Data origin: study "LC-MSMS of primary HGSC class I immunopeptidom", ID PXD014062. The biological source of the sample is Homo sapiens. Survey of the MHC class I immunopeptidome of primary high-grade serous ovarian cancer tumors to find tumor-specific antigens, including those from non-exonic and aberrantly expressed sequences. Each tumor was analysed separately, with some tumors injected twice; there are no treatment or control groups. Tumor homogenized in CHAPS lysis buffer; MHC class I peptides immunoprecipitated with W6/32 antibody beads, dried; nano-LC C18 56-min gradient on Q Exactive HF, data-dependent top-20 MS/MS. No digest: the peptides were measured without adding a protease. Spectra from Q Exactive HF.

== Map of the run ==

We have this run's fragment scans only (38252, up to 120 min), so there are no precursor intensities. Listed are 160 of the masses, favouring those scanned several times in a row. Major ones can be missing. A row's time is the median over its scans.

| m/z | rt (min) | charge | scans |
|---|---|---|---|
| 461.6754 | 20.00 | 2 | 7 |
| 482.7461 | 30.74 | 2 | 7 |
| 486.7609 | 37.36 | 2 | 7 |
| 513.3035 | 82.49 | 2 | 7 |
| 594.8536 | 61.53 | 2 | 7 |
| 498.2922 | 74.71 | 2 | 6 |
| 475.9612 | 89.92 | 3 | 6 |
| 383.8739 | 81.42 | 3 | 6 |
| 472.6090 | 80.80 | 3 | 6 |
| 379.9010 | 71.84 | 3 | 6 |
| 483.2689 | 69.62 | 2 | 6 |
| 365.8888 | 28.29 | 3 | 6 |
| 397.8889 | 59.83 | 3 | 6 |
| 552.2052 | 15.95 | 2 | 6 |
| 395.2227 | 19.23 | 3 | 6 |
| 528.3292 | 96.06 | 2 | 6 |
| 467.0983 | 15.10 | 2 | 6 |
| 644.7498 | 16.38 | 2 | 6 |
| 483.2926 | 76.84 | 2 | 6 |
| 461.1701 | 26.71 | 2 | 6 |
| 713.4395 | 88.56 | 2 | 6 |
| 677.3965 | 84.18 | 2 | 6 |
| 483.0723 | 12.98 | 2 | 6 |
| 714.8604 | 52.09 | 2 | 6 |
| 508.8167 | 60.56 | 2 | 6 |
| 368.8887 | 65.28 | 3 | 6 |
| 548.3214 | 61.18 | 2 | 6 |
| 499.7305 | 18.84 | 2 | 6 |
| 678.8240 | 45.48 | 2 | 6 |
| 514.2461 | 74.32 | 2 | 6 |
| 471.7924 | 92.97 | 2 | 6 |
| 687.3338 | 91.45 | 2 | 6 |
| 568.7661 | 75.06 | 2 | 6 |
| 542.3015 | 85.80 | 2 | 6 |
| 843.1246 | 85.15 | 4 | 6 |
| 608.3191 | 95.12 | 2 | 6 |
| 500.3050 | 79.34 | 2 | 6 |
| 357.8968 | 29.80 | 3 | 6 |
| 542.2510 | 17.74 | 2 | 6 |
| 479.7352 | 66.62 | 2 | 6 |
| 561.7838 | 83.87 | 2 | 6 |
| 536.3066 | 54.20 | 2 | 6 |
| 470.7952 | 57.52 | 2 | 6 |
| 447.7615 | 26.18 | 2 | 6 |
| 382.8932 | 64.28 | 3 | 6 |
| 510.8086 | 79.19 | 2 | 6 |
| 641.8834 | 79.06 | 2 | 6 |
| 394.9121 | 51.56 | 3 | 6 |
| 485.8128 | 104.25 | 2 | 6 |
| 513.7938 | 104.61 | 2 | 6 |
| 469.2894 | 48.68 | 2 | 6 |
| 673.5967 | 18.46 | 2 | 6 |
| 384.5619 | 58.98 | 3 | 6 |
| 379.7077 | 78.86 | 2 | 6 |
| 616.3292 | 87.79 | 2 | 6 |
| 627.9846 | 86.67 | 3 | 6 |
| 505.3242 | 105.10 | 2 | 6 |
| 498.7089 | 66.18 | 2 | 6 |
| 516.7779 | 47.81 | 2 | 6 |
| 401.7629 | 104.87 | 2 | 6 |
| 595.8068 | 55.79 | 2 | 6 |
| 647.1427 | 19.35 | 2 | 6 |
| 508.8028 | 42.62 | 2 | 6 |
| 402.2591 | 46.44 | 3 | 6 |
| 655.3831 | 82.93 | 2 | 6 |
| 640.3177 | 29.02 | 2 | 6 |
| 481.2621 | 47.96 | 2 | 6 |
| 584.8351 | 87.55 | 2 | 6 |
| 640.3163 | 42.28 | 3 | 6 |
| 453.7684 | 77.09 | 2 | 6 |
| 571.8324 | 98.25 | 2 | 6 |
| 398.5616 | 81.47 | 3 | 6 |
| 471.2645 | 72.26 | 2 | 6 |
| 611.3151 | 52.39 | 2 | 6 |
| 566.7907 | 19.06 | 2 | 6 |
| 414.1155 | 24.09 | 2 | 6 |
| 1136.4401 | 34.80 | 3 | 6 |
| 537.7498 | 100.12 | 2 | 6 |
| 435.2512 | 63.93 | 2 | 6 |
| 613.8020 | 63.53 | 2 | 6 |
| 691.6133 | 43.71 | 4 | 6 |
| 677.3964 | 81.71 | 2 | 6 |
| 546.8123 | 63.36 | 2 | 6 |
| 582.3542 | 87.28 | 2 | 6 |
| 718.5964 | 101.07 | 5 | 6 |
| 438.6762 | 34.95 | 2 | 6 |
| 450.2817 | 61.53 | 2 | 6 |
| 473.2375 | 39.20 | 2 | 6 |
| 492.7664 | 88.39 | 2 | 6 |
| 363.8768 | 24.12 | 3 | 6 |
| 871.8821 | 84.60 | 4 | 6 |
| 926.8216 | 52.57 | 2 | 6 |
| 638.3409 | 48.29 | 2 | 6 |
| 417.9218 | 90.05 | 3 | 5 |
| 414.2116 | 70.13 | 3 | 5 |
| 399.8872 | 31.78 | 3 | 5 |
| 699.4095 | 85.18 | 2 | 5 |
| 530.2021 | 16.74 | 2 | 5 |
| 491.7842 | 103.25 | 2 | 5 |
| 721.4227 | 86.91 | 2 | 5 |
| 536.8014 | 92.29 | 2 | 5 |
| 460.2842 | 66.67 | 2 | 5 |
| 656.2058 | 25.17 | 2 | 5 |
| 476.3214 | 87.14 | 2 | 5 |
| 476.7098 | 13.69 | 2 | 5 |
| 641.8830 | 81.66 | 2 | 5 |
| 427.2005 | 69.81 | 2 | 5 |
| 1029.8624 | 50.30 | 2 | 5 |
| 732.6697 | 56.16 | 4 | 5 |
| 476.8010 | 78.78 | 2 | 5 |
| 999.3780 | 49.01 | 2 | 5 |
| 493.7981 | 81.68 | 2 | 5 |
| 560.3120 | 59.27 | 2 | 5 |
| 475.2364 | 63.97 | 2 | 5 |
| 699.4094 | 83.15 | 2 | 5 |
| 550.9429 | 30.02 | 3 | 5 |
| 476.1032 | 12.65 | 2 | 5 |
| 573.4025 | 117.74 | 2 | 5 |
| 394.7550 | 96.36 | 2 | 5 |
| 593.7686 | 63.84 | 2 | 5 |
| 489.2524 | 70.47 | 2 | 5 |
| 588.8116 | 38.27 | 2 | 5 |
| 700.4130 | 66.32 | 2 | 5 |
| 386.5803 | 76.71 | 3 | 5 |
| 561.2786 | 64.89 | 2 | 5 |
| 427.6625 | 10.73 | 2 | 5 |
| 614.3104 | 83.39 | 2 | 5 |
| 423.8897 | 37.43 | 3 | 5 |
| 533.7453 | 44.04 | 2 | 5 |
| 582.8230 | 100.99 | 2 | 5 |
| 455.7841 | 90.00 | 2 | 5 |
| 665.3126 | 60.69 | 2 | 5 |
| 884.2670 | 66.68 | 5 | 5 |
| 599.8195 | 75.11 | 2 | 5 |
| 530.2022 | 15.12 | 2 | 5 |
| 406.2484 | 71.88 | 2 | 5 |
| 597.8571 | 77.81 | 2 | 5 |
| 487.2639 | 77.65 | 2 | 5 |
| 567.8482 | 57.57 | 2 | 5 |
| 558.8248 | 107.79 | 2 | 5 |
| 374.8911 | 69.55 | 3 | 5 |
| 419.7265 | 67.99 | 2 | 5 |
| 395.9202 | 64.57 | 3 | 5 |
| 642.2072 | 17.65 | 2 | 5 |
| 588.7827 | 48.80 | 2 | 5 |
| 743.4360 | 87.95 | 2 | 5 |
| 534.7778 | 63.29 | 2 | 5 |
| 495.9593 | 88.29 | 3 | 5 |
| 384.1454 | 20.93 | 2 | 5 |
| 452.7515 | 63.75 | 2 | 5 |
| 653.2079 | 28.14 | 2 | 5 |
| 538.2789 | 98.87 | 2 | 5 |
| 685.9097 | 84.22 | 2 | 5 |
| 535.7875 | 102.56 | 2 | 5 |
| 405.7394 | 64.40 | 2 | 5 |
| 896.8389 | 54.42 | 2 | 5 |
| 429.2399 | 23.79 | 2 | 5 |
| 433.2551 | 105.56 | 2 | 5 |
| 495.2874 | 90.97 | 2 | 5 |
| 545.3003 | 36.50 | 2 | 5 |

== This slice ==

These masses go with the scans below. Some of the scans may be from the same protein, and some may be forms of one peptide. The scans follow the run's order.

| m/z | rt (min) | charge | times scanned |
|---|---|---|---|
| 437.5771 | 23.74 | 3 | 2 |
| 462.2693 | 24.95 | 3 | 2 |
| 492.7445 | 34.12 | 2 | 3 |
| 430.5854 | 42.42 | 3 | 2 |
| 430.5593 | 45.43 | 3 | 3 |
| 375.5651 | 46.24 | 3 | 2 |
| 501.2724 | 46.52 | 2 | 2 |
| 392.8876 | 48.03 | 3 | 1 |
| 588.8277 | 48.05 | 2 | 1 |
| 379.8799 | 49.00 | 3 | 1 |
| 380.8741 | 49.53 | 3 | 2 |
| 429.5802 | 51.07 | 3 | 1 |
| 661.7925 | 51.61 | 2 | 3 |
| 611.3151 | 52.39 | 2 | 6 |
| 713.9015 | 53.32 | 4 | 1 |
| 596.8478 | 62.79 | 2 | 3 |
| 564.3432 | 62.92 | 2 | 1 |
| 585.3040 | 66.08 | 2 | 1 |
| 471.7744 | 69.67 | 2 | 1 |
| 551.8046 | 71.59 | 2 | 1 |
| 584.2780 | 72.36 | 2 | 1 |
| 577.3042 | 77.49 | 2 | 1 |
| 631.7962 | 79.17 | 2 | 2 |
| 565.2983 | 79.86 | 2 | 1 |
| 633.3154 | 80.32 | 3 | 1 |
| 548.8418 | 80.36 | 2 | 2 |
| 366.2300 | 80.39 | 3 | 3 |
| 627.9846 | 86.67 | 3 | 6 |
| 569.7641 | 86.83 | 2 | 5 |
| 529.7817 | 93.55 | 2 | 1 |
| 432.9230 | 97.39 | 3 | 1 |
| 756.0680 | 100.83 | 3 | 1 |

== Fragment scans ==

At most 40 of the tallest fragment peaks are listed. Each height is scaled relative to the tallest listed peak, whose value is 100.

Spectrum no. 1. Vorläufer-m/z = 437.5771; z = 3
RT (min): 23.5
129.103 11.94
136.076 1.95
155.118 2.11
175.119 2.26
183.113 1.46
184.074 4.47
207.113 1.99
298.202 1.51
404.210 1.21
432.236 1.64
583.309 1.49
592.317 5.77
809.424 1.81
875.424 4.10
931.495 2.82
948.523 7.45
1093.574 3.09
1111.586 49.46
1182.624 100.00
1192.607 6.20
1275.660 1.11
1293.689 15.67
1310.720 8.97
Peptide call: KAYSIRTASASR
Probability correct: 0.90
Protein: Keratin, type II cytoskeletal 7 (KRT7, P08729) (or a close relative)
Interpreted peaks:
mz,ion
1182.624,y11
1111.586,y10
1310.720,precursor
948.523,y9
1093.574,y10-18
931.495,y9-17
175.119,y1
136.076,immonium Y
583.309,y11-17^2
183.113,b2-17

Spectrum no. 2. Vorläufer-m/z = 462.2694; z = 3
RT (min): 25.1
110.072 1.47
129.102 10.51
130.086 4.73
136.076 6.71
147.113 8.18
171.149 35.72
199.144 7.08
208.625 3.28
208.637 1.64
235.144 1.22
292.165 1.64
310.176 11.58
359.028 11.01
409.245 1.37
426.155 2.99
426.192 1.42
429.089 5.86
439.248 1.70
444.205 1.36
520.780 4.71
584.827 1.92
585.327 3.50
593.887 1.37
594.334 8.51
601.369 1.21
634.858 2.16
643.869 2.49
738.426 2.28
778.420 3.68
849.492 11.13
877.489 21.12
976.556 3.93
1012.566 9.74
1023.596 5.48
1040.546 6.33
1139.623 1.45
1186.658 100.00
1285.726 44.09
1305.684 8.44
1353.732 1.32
Peptide call: VVYARSKTAVYK
Probability correct: 0.99
Protein: Caveolae-associated protein 1 (CAVIN1, Q6NZI2)
Interpreted peaks:
mz,ion
1186.658,y10
1285.726,y11
171.149,a2
310.176,y2
129.102,y1-18
147.113,y1
199.144,b2
136.076,immonium Y
1023.596,y9
130.086,y1-17
976.556,b9
634.858,y11-17^2
584.827,y10-18^2
292.165,y2-18
409.245,y3

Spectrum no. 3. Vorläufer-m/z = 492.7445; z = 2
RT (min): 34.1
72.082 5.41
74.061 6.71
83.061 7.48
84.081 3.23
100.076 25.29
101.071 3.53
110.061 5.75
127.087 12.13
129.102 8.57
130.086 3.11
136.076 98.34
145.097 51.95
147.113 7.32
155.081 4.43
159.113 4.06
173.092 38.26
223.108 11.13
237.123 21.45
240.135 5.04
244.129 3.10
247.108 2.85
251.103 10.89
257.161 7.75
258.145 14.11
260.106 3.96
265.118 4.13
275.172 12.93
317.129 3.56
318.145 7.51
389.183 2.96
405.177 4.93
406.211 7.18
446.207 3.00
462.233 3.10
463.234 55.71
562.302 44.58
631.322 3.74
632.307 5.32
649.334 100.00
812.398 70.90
Peptide call: ATYSVGMQK
Probability correct: 0.99
Protein: Putative rhophilin-2-like protein RHPN2P1 (RHPN2P1, A8MT19) (or a close relative)
Interpreted peaks:
mz,ion
649.334,y6
136.076,immonium Y
812.398,y7
463.234,y4
145.097,a2
562.302,y5
173.092,b2
237.123,int. TY-28
258.145,y2-17
275.172,y2
223.108,int. YS-28
251.103,int. YS
129.102,y1-18
257.161,y2-18
318.145,b3-18
147.113,y1
406.211,y3
74.061,immonium T
72.082,immonium V
632.307,y6-17
405.177,b4-18
155.081,b2-18
265.118,int. TY
260.106,int. MQ
631.322,y6-18
317.129,int. GMQ
101.071,immonium Q
84.081,immonium K-17
130.086,y1-17
244.129,int. SVG
446.207,y4-17
389.183,y3-17
247.108,int. TY-18

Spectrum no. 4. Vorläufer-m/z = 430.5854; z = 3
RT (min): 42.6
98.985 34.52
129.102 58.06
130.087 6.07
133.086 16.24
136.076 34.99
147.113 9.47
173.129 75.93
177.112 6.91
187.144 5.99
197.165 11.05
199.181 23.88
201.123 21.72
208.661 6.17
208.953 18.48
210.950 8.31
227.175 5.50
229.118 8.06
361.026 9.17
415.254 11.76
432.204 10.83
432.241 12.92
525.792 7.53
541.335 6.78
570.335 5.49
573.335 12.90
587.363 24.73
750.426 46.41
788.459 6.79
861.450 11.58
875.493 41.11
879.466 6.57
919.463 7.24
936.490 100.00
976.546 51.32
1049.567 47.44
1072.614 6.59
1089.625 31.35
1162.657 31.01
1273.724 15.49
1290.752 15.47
Peptide call: SLLTSSKGQLQK
Probability correct: 0.99
Protein: Perilipin-2 (PLIN2, Q99541)
Interpreted peaks:
mz,ion
173.129,a2
129.102,y1-18
976.546,y9
875.493,y8
1089.625,y10
201.123,b2
573.335,y5
415.254,b4
147.113,y1
788.459,y7
130.087,y1-17

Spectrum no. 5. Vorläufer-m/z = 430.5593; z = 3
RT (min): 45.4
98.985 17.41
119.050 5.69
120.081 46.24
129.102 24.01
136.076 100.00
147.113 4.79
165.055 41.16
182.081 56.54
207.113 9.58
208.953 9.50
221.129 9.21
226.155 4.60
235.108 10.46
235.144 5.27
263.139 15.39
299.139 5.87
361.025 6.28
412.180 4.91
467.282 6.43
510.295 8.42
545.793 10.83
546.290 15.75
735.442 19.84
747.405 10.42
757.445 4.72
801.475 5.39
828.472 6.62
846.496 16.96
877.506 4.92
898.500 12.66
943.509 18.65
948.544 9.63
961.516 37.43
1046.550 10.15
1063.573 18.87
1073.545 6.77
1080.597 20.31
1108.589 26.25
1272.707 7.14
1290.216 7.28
Peptide call: QRKKAYADFY
Probability correct: 0.90
Protein: Cytochrome c oxidase subunit 6C (COX6C, P09669)
Interpreted peaks:
mz,ion
136.076,immonium Y
182.081,y1
120.081,immonium F
961.516,b8
1108.589,b9
1080.597,a9
943.509,b8-18
846.496,b7
546.290,b9-17^2
545.793,b9-18^2
235.108,int. AY
207.113,int. AY-28
828.472,b7-18
757.445,b6-18

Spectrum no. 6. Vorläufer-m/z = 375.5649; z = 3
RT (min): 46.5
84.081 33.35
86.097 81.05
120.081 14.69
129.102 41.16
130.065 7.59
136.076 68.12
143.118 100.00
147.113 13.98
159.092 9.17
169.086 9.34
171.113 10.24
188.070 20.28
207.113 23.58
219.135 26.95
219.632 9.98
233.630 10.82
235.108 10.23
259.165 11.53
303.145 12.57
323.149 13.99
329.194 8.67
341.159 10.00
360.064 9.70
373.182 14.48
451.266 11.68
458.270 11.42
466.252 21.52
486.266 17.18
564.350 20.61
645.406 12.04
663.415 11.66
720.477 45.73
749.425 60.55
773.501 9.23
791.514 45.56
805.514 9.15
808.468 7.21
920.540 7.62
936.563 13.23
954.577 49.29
Peptide call: GIYAGKKLFK
Probability correct: 0.90
Protein: Zinc finger protein 28 homolog (ZFP28, Q8NHY6)
Interpreted peaks:
mz,ion
143.118,a2
86.097,immonium L/I
136.076,immonium Y
954.577,y8
720.477,y6
791.514,y7
129.102,y1-18
84.081,immonium K-17
207.113,int. YA-28
120.081,immonium F
147.113,y1
171.113,b2
235.108,int. YA

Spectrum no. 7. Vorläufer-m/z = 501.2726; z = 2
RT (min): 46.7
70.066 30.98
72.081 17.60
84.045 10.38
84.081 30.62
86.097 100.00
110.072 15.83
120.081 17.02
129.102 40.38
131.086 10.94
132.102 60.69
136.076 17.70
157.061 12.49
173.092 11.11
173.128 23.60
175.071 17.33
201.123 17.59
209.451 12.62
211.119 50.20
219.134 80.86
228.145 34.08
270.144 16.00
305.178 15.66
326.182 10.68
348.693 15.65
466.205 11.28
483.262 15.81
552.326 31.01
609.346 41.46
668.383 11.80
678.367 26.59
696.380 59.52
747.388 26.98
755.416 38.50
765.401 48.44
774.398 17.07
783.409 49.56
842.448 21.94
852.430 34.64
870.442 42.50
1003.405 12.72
Peptide call: ARPGGLGSSSL
Probability correct: 0.99
Protein: Keratin, type II cytoskeletal 7 (KRT7, P08729) (or a close relative)
Interpreted peaks:
mz,ion
86.097,immonium L/I
219.134,y2
132.102,y1
696.380,b8
211.119,b2-17
783.409,b9
765.401,b9-18
870.442,b10
609.346,b7
755.416,a9
852.430,b10-18
228.145,b2
552.326,b6
70.066,immonium P
678.367,b8-18
842.448,a10
201.123,y2-18
175.071,int. SS
774.398,y9
305.178,b7^2
348.693,b8^2
157.061,int. SS-18
668.383,a8

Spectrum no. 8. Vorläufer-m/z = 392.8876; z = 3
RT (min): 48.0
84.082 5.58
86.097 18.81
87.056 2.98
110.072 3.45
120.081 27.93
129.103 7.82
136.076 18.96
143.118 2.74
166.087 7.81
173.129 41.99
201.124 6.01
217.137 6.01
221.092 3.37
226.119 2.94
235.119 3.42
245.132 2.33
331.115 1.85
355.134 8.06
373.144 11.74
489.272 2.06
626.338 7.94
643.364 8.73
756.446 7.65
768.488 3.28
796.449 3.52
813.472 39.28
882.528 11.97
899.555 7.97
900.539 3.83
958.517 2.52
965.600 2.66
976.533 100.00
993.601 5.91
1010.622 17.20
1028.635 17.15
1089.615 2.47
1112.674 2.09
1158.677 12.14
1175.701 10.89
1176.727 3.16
Peptide call: SLYGLGASRPR
Probability correct: 0.99
Protein: Keratin, type II cytoskeletal 7 (KRT7, P08729) (or a close relative)
Interpreted peaks:
mz,ion
976.533,y9
173.129,a2
813.472,y8
136.076,immonium Y
86.097,immonium L/I
643.364,y6
626.338,y6-17
756.446,y7
201.124,b2
796.449,y8-17
221.092,int. YG
958.517,y9-18
1089.615,y10

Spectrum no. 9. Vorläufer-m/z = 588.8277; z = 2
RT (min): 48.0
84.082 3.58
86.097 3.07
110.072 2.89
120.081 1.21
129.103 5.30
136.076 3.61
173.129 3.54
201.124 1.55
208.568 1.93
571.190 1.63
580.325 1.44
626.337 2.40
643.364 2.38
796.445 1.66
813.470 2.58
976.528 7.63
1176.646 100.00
Same neutral mass as scan 8, in a different charge state and at about the same time. The peaks in common include that scan's b2, y6, y8 and y9.
Peptide call: SLYGLGASRPR
Probability correct: 0.90
Protein: Keratin, type II cytoskeletal 7 (KRT7, P08729) (or a close relative)
Interpreted peaks:
mz,ion
1176.646,precursor
976.528,y9
136.076,immonium Y
173.129,a2
86.097,immonium L/I
813.470,y8
626.337,y6-17
643.364,y6
796.445,y8-17
201.124,b2
580.325,precursor-17^2

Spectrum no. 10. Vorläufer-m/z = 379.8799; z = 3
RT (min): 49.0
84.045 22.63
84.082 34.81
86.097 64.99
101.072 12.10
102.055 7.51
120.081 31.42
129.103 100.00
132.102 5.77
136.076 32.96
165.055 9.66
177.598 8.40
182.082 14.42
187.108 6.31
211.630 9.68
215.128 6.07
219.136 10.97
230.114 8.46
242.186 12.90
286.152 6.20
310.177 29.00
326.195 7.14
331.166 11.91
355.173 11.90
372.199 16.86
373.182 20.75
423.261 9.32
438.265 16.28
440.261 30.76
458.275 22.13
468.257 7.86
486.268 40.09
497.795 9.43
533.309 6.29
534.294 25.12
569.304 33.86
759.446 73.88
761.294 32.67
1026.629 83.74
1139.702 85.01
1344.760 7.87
Peptide call: ERSITQIKY
Probability correct: 0.99
Protein: Eukaryotic translation initiation factor 3 subunit I (EIF3I, Q13347)
Interpreted peaks:
mz,ion
86.097,immonium L/I
486.268,b4
84.082,immonium K-17
569.304,b5-18
136.076,immonium Y
310.177,y2
534.294,y4-17
84.045,immonium E-18
458.275,a4
373.182,b3
182.082,y1
101.072,immonium Q
355.173,b3-18
423.261,y3
468.257,b4-18
102.055,a1
533.309,y4-18
286.152,b2

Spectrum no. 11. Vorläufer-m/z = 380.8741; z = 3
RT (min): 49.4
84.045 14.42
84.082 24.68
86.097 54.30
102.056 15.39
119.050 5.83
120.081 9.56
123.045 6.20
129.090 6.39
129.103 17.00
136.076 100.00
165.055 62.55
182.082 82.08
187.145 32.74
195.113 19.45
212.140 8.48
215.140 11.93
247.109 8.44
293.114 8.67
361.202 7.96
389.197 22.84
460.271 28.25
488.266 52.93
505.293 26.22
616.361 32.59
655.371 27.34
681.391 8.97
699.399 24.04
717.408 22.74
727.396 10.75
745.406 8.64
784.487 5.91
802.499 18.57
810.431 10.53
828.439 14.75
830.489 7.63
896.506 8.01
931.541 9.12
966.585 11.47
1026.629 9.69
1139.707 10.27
Peptide call: RTMVKTLEY
Probability correct: 0.99
Protein: VPS35 endosomal protein-sorting factor-like (VPS35L, Q7Z3J2)
Interpreted peaks:
mz,ion
136.076,immonium Y
182.082,y1
86.097,immonium L/I
488.266,b4
187.145,int. TL-28
616.361,b5
460.271,a4
84.082,immonium K-17
699.399,b6-18
389.197,b3
717.408,b6
802.499,a7
102.056,immonium E
84.045,immonium E-18
215.140,int. TL
293.114,y2-18
361.202,a3
830.489,b7

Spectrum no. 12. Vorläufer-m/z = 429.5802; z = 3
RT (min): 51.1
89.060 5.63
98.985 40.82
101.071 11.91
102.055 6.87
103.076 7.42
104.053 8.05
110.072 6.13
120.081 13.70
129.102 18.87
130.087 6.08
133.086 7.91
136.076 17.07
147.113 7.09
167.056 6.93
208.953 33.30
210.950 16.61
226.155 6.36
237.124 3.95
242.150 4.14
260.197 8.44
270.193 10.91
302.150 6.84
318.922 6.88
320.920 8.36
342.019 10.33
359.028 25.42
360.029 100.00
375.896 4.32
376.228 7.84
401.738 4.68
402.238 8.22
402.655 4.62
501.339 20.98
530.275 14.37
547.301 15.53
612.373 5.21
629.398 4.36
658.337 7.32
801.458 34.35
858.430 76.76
Peptide call: RLMEQQGALLK
Probability correct: 0.99
Protein: Outer dense fiber protein 2 (ODF2, Q5BJF6)
Interpreted peaks:
mz,ion
501.339,y5
129.102,y1-18
530.275,b4
101.071,immonium Q
270.193,b2
260.197,y2
104.053,immonium M
658.337,b5
147.113,y1
102.055,immonium E
130.087,y1-17
612.373,y6-17
629.398,y6

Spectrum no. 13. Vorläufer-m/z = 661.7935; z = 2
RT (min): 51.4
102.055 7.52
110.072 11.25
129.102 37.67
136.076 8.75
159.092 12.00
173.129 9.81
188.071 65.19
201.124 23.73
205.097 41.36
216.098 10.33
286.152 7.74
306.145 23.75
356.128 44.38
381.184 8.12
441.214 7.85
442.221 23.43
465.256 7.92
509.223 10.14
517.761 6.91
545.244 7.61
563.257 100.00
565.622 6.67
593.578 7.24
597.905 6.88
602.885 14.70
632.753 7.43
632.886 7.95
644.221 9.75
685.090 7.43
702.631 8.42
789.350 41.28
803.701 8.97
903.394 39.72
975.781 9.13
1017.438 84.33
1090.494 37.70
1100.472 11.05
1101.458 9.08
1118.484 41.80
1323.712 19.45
Peptide call: ERYNPENNTW
Probability correct: 0.99
Protein: Influenza virus NS1A-binding protein (IVNS1ABP, Q9Y6Y0)
Interpreted peaks:
mz,ion
563.257,b4
1017.438,b8
1118.484,b9
205.097,y1
789.350,b6
903.394,b7
1090.494,a9
306.145,y2
159.092,immonium W
1100.472,b9-18
216.098,int. NT
509.223,b8^2
1101.458,b9-17
136.076,immonium Y
286.152,b2
545.244,b4-18
102.055,a1

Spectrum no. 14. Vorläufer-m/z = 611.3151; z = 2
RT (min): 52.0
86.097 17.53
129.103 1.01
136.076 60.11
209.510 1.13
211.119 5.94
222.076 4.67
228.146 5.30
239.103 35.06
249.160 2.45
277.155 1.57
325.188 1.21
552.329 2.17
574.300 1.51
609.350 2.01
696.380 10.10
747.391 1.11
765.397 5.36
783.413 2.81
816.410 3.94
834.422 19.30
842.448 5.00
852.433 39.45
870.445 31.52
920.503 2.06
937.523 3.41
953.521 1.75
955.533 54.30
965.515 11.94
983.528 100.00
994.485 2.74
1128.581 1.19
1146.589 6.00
Relative to scan 7, the neutral mass is about 220.09 Da heavier. The peaks in common include that scan's b2, b6, b7, b8, b9 and b10. Shifted by that mass: scan 7's y9 to 994.485 (y11 here).
Peptide call: ARPGGLGSSSLYG
Probability correct: 0.99
Protein: Keratin, type II cytoskeletal 7 (KRT7, P08729) (or a close relative)
Interpreted peaks:
mz,ion
983.528,b11
136.076,immonium Y
955.533,a11
852.433,b10-18
239.103,y2
870.445,b10
86.097,immonium L/I
965.515,b11-18
696.380,b8
1146.589,b12
211.119,b2-17
765.397,b9-18
228.146,b2
842.448,a10
783.413,b9
994.485,y11
249.160,int. LY-28
552.329,b6
609.350,b7
277.155,int. LY
325.188,int. PGGL
1128.581,b12-18

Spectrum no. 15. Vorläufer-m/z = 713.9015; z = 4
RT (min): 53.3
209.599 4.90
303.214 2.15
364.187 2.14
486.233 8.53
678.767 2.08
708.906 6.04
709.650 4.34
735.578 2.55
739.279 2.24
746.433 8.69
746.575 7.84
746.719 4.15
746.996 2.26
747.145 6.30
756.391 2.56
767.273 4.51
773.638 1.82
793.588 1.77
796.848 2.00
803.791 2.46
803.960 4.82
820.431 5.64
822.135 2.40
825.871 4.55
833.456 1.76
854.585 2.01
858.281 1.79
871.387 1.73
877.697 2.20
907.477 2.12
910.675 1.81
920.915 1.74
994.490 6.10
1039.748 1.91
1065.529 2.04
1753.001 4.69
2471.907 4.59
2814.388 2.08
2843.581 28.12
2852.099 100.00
Peptide call: no reliable match

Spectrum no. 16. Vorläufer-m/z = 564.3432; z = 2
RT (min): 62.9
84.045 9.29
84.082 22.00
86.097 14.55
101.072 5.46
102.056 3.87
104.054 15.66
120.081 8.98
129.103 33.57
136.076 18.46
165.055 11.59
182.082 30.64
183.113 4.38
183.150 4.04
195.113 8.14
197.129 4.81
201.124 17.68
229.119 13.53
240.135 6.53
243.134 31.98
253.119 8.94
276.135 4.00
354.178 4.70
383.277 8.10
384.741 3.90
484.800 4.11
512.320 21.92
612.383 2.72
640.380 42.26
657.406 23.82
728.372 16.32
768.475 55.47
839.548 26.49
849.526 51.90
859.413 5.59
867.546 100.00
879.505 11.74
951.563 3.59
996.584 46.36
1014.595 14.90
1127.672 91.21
Peptide call: RLLEQKVEL
Probability correct: 0.99
Protein: Pinin (PNN, Q9H307)
Interpreted peaks:
mz,ion
867.546,b7
768.475,b6
849.526,b7-18
996.584,b8
640.380,b5
243.134,y2-18
839.548,a7
84.082,immonium K-17
512.320,b4
201.124,int. VE-28
86.097,immonium L/I
229.119,int. VE
84.045,immonium E-18
383.277,b3
101.072,immonium Q
384.741,b6^2
102.056,immonium E
612.383,a5

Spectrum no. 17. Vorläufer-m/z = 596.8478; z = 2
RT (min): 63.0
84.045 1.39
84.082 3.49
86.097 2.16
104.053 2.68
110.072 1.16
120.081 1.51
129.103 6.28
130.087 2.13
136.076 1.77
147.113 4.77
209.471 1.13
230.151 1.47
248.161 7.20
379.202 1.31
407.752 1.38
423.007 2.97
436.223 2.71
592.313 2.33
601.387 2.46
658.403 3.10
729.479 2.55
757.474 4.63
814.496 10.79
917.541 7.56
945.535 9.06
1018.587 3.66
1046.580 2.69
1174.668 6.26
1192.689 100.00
Peptide call: RVFVVGVGMTK
Probability correct: 0.99
Protein: Sterol carrier protein 2 (SCP2, P22307)
Interpreted peaks:
mz,ion
1192.689,precursor
814.496,b8
945.535,b9
917.541,a9
248.161,y2
129.103,y1-18
147.113,y1
757.474,b7
1018.587,y10-18
84.082,immonium K-17
658.403,b6
436.223,y4
1046.580,b10
104.053,immonium M
729.479,a7
601.387,b5
592.313,y6
130.087,y1-17
120.081,immonium F
230.151,y2-18
407.752,b8^2
379.202,y3

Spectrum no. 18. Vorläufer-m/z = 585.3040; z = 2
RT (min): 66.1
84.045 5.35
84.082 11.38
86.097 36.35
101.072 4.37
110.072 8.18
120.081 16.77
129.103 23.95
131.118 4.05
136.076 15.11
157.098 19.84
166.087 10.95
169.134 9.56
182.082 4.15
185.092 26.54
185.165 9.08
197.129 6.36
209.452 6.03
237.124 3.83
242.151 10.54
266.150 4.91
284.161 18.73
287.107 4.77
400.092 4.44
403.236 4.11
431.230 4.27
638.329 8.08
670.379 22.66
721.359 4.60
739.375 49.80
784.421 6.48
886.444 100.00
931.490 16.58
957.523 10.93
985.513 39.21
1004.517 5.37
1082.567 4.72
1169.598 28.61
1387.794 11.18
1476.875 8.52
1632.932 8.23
Peptide call: SPVFTSRSAAF
Probability correct: 0.99
Protein: Keratin, type II cytoskeletal 7 (KRT7, P08729) (or a close relative)
Interpreted peaks:
mz,ion
886.444,y8
739.375,y7
985.513,y9
1169.598,precursor
185.092,b2
157.098,a2
284.161,b3
120.081,immonium F
166.087,y1
169.134,int. PV-28
638.329,y6
197.129,int. PV
1004.517,b10
266.150,b3-18
1082.567,y10
721.359,y7-18
431.230,b4
403.236,a4
237.124,y2

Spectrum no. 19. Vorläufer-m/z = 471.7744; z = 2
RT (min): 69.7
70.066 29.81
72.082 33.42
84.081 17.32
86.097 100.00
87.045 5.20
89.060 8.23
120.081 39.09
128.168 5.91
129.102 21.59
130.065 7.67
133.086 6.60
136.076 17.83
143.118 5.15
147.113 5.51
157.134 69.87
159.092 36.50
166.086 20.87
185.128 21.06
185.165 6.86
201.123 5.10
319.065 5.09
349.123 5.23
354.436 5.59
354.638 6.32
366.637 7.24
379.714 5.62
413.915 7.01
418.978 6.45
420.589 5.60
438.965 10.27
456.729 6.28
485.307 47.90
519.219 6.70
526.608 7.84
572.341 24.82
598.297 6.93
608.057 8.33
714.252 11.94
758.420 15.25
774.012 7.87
Peptide call: ALWSPGLAK
Probability correct: 0.99
Protein: Pleckstrin homology domain-containing family H member 3 (PLEKHH3, Q7Z736)
Interpreted peaks:
mz,ion
86.097,immonium L/I
157.134,a2
485.307,y5
159.092,immonium W
70.066,immonium P
572.341,y6
129.102,y1-18
185.128,b2
84.081,immonium K-17
758.420,y7
379.714,y7^2
147.113,y1
201.123,y2-17

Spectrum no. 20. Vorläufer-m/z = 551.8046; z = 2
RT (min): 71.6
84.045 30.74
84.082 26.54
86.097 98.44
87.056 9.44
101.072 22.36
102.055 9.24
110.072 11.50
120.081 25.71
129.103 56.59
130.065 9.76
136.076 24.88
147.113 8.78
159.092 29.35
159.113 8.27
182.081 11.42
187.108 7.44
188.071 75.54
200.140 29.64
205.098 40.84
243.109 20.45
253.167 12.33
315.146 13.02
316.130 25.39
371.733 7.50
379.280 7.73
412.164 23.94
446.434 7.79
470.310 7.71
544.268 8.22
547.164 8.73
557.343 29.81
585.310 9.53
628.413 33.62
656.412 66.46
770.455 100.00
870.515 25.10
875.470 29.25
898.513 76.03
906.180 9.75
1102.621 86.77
Peptide call: IRSISVNQW
Probability correct: 0.99
Protein: E3 ubiquitin-protein ligase HUWE1 (HUWE1, Q7Z6Z7)
Interpreted peaks:
mz,ion
770.455,b7
86.097,immonium L/I
898.513,b8
656.412,b6
205.098,y1
628.413,a6
84.045,immonium Q-17
557.343,b5
159.092,immonium W
316.130,y2-17
870.515,a8
101.072,immonium Q
243.109,int. NQ
315.146,y2-18
253.167,b2-17
87.056,immonium N
159.113,int. SV-28
470.310,b4
187.108,int. SV

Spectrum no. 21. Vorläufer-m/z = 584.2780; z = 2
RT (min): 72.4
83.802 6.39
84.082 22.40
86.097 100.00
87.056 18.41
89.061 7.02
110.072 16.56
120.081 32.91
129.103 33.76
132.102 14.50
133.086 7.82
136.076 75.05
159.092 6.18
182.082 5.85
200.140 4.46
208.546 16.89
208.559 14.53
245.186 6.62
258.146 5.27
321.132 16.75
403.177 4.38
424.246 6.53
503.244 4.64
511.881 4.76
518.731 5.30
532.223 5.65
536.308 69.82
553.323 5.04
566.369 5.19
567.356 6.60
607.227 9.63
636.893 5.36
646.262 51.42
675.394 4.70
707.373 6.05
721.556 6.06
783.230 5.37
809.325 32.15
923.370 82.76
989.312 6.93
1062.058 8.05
Peptide call: RMDENYNLL
Probability correct: 0.99
Protein: Coiled-coil domain-containing protein 3 (CCDC3, Q9BQI4)
Interpreted peaks:
mz,ion
86.097,immonium L/I
923.370,b7
136.076,immonium Y
646.262,b5
809.325,b6
87.056,immonium N
132.102,y1
245.186,y2
532.223,b4
518.731,b8^2
403.177,b3

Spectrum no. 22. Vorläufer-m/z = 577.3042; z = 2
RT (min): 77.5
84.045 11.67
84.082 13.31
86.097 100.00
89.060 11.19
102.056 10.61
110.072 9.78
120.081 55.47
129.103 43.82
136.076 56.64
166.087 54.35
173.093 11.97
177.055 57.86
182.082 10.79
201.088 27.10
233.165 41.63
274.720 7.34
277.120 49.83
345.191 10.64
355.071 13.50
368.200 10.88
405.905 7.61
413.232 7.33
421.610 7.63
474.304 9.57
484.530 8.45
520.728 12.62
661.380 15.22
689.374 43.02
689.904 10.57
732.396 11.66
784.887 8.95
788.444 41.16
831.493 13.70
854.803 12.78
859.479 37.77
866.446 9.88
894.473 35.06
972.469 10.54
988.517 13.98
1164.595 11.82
Peptide call: QRQYIVAEF
Probability correct: 0.99
Protein: Tripartite motif-containing protein 26 (TRIM26, Q12899)
Interpreted peaks:
mz,ion
86.097,immonium L/I
136.076,immonium Y
120.081,immonium F
166.087,y1
277.120,y2-18
689.374,b5
788.444,b6
859.479,b7
201.088,int. AE
661.380,a5
988.517,b8
173.093,int. AE-28
84.045,immonium E-18
345.191,b5^2
102.056,immonium E

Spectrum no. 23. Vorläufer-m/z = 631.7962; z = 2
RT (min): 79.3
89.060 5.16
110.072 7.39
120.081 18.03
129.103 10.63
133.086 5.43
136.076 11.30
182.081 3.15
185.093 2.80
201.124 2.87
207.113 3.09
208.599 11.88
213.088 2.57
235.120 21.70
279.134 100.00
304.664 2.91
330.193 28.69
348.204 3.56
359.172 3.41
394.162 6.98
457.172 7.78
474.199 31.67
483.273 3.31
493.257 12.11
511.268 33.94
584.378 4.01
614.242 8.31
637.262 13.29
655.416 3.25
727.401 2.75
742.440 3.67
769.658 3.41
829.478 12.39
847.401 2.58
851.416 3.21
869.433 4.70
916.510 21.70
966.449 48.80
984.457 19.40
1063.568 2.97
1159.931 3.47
Peptide call: HPLYPFNDPY
Probability correct: 0.99
Protein: Aldo-keto reductase family 1 member A1 (AKR1A1, P14550)
Interpreted peaks:
mz,ion
279.134,y2
966.449,b8-18
511.268,b4
474.199,int. PFND
330.193,b3-18
235.120,b2
984.457,b8
120.081,immonium F
637.262,y5-18
493.257,b4-18
136.076,immonium Y
110.072,immonium H
394.162,y3
869.433,b7
348.204,b3
359.172,int. PFN
483.273,a4
851.416,b7-18
182.081,y1
304.664,b5^2
185.093,int. DP-28
213.088,int. DP

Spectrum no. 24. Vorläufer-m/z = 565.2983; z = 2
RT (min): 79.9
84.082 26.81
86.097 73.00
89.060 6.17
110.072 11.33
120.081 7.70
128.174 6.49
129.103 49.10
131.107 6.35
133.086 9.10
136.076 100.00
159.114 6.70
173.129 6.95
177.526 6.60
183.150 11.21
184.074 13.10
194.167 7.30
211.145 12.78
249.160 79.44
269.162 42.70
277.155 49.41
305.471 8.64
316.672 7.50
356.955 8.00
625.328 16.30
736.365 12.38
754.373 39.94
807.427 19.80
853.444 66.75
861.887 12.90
Peptide call: YLVEDIQHI
Probability correct: 0.99
Protein: Meiotic recombination protein REC8 homolog (REC8, O95072)
Interpreted peaks:
mz,ion
136.076,immonium Y
249.160,a2
86.097,immonium L/I
853.444,y7
277.155,b2
269.162,y2
754.373,y6
625.328,y5
736.365,y6-18
110.072,immonium H

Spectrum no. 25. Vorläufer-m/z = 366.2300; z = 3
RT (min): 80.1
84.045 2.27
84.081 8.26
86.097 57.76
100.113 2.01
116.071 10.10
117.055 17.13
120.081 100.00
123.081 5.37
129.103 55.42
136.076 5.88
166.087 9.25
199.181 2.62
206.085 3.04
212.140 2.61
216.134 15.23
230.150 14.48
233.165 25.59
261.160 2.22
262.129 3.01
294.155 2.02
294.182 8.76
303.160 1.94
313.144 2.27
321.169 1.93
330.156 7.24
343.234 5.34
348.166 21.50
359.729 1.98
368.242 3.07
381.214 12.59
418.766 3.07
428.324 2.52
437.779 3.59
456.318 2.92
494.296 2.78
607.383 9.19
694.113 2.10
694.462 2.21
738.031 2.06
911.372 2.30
Peptide call: FITKIISKF
Probability correct: 0.99
Protein: Protein TANC1 (TANC1, Q9C0D5)
Interpreted peaks:
mz,ion
120.081,immonium F
86.097,immonium L/I
233.165,a2
216.134,int. SK
230.150,int. TK
381.214,y3
166.087,y1
607.383,y5
294.182,y2
84.081,immonium K-17
343.234,int. ITK
368.242,y6^2
418.766,y7^2
456.318,int. ITKI
494.296,y4
212.140,int. TK-18
261.160,b2
359.729,y6-17^2

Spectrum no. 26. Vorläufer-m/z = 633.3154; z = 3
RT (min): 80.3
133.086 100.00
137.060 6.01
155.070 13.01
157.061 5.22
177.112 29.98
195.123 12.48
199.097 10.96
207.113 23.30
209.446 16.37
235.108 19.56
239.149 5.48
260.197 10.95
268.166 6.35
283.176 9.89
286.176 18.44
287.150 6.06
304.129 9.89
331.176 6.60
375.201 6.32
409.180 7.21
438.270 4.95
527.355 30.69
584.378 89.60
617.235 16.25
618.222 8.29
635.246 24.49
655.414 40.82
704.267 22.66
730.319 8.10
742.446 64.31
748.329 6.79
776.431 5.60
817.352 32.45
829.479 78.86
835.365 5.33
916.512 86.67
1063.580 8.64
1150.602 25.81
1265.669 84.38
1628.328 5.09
Peptide call: GTM[Oxidation]GSNALSFSSSAGPGLLK
Probability correct: 0.99
Protein: Keratin, type II cytoskeletal 7 (KRT7, P08729) (or a close relative)
Interpreted peaks:
mz,ion
584.378,y6
916.512,y10
829.479,y9
742.446,y8
655.414,y7
817.352,b9-18
527.355,y5
1150.602,y12
635.246,b7
207.113,int. SF-28
235.108,int. SF
617.235,b7-18
260.197,y2
1063.580,y11
618.222,b7-17
730.319,b8-18
748.329,b8
268.166,int. PGL
835.365,b9

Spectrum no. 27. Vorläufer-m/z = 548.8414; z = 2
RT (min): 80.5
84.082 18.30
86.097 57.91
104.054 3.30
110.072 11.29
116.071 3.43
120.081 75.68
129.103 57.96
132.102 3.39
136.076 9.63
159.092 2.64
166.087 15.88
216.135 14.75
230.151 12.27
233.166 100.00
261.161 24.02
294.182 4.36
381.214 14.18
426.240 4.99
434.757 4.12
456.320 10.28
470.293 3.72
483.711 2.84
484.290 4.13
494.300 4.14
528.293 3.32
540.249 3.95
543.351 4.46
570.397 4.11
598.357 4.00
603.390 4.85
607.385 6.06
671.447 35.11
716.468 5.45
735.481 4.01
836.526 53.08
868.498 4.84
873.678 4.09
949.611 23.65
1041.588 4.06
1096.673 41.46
Same neutral mass as scan 25, in a different charge state and at about the same time. Recurring here: that scan's b2, y1, y2, y3, y4 and y5.
Peptide call: FITKIISKF
Probability correct: 0.99
Protein: Protein TANC1 (TANC1, Q9C0D5)
Interpreted peaks:
mz,ion
233.166,a2
120.081,immonium F
86.097,immonium L/I
836.526,y7
261.161,b2
949.611,y8
84.082,immonium K-17
166.087,y1
216.135,int. SK
381.214,y3
230.151,int. TK
456.320,int. ITKI
607.385,y5
716.468,b6
603.390,b5
294.182,y2
494.300,y4
735.481,y6

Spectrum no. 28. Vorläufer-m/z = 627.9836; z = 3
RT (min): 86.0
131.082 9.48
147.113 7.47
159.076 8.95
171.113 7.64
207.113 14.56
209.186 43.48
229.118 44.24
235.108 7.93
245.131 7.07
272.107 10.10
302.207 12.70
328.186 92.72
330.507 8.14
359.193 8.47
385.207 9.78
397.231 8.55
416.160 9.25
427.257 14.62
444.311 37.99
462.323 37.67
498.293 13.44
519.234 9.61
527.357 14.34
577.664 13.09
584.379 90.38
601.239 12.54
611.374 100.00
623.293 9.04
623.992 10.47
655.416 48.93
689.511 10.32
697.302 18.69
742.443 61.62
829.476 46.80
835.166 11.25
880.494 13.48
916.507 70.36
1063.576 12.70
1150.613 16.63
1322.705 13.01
Relative to scan 26, this peptide measures about 16.00 Da lighter. Recurring here: that scan's y5, y6, y7, y8, y9, y10, y11 and y12.
Peptide call: GTMGSNALSFSSSAGPGLLK
Probability correct: 0.99
Protein: Keratin, type II cytoskeletal 7 (KRT7, P08729) (or a close relative)
Interpreted peaks:
mz,ion
584.379,y6
916.507,y10
742.443,y8
655.416,y7
829.476,y9
1150.613,y12
207.113,int. SF-28
527.357,y5
1063.576,y11
601.239,b7-18
272.107,b3-18
131.082,a2
416.160,b5-18
159.076,b2
235.108,int. SF
171.113,int. GL
147.113,y1

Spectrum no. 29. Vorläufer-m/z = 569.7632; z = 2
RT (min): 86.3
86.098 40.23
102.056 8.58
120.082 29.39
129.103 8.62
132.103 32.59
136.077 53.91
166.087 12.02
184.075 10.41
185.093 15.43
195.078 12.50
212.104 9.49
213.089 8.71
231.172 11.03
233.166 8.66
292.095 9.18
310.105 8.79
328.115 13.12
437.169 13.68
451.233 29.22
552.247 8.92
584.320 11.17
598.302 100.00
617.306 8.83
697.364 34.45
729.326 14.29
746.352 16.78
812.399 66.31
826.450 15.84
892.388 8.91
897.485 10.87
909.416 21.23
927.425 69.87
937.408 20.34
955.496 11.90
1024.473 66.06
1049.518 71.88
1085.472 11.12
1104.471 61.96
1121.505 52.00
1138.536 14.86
Peptide call: NPDDVFREF
Probability correct: 0.99
Protein: DnaJ homolog subfamily B member 6 (DNAJB6, O75190)
Interpreted peaks:
mz,ion
598.302,y4
927.425,y7
812.399,y6
1024.473,y8
697.364,y5
120.082,immonium F
451.233,y3
909.416,y7-18
185.093,int. PD-28
328.115,int. PDD
195.078,b2-17
166.087,y1
212.104,b2
310.105,b3-17
213.089,int. PD
102.056,immonium E

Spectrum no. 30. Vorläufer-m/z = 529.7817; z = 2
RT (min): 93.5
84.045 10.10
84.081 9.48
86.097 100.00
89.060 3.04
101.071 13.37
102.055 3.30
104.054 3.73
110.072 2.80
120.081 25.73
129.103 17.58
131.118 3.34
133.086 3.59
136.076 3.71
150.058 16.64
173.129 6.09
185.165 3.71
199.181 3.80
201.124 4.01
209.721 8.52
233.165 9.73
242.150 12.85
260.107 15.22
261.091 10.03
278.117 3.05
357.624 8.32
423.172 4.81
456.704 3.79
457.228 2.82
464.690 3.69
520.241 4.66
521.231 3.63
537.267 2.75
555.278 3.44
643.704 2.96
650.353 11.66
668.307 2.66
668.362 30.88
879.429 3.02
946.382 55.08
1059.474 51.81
Peptide call: QLDPTLLQM
Probability correct: 0.95
Protein: Transcriptional repressor CTCF (CTCF, P49711)
Interpreted peaks:
mz,ion
86.097,immonium L/I
668.362,b6
150.058,y1
260.107,y2-18
101.071,a1
242.150,b2
650.353,b6-18
84.045,immonium Q-17
261.091,y2-17
104.054,immonium M
555.278,b5
278.117,y2
537.267,b5-18

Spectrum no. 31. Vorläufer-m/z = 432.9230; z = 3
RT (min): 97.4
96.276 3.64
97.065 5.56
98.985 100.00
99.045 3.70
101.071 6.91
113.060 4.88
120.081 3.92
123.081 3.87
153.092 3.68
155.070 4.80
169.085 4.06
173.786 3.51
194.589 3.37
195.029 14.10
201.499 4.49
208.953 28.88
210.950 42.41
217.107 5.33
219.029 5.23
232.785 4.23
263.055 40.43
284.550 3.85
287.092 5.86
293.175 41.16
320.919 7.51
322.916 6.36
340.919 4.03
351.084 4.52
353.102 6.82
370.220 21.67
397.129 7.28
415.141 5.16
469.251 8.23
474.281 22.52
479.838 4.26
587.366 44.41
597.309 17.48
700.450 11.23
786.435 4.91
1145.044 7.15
Peptide call: GRSPAQILLRW
Probability correct: 0.90
Protein: Aldo-keto reductase family 1 member A1 (AKR1A1, P14550)
Interpreted peaks:
mz,ion
587.366,y4
474.281,y3
597.309,b6
700.450,y5
469.251,b5
101.071,immonium Q

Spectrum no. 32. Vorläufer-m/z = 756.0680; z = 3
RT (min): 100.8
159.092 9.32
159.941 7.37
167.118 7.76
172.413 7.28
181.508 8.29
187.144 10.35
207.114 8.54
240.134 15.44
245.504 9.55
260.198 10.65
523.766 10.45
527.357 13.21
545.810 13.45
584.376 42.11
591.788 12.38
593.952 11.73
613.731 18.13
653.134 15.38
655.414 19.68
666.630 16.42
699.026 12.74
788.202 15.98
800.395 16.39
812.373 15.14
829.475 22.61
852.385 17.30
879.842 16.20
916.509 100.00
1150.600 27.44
Against scan 28, the neutral mass is about 384.25 Da heavier. The peaks in common include scan 28's y5, y6, y7, y9, y10 and y12.
Peptide call: LTLGGTMGSNALSFSSSAGPGLLK
Probability correct: 0.90
Protein: Keratin, type II cytoskeletal 7 (KRT7, P08729) (or a close relative)
Interpreted peaks:
mz,ion
916.509,y10
584.376,y6
1150.600,y12
829.475,y9
655.414,y7
800.395,b9-18
527.357,y5
260.198,y2
187.144,y3^2

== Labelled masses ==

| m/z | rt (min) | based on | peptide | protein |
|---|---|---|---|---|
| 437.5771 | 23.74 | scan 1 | KAYSIRTASASR | KRT7 (or a close relative) |
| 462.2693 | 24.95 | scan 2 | VVYARSKTAVYK | CAVIN1 |
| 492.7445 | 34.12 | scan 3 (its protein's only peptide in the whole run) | ATYSVGMQK | RHPN2P1 (or a close relative) (rests on one peptide) |
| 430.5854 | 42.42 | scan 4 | SLLTSSKGQLQK | PLIN2 |
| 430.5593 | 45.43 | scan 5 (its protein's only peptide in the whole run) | QRKKAYADFY | COX6C (rests on one peptide) |
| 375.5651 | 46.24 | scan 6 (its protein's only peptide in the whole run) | GIYAGKKLFK | ZFP28 (rests on one peptide) |
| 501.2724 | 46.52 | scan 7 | ARPGGLGSSSL | KRT7 (or a close relative) |
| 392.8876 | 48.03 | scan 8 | SLYGLGASRPR | KRT7 (or a close relative) |
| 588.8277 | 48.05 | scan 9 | SLYGLGASRPR | KRT7 (or a close relative) |
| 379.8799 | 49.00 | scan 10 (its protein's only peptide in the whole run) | ERSITQIKY | EIF3I (rests on one peptide) |
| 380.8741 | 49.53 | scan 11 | RTMVKTLEY | VPS35L |
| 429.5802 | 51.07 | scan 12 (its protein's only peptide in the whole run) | RLMEQQGALLK | ODF2 (rests on one peptide) |
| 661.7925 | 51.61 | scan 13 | ERYNPENNTW | IVNS1ABP |
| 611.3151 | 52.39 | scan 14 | ARPGGLGSSSLYG | KRT7 (or a close relative) |
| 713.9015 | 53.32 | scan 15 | unlabelled | - |
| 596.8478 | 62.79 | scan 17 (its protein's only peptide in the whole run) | RVFVVGVGMTK | SCP2 (rests on one peptide) |
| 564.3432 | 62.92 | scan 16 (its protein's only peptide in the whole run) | RLLEQKVEL | PNN (rests on one peptide) |
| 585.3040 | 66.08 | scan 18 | SPVFTSRSAAF | KRT7 (or a close relative) |
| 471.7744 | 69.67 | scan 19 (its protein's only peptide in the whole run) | ALWSPGLAK | PLEKHH3 (rests on one peptide) |
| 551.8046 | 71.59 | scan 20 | IRSISVNQW | HUWE1 |
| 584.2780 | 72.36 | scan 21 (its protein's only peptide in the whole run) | RMDENYNLL | CCDC3 (rests on one peptide) |
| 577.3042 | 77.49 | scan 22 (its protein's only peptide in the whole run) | QRQYIVAEF | TRIM26 (rests on one peptide) |
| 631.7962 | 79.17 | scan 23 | HPLYPFNDPY | AKR1A1 |
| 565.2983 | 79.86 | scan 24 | YLVEDIQHI | REC8 |
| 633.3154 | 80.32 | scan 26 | GTM[Oxidation]GSNALSFSSSAGPGLLK | KRT7 (or a close relative) |
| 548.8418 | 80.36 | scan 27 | FITKIISKF | TANC1 |
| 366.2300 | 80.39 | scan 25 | FITKIISKF | TANC1 |
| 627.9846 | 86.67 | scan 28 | GTMGSNALSFSSSAGPGLLK | KRT7 (or a close relative) |
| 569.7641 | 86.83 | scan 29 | NPDDVFREF | DNAJB6 |
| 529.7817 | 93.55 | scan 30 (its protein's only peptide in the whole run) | QLDPTLLQM | CTCF (rests on one peptide) |
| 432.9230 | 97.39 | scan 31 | GRSPAQILLRW | AKR1A1 |
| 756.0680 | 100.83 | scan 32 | LTLGGTMGSNALSFSSSAGPGLLK | KRT7 (or a close relative) |

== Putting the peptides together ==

- Scans 1, 7, 8, 9, 14, 18, 26, 28 and 32: 7 peptides of Keratin, type II cytoskeletal 7 (KRT7, P08729). These scans cover residues 7-17, 29-48 and 430-464 of its 469 residues.
- Scans 23 and 31: 2 peptides of Aldo-keto reductase family 1 member A1 (AKR1A1, P14550). These scans cover residues 242-252 and 316-325 of its 325 residues.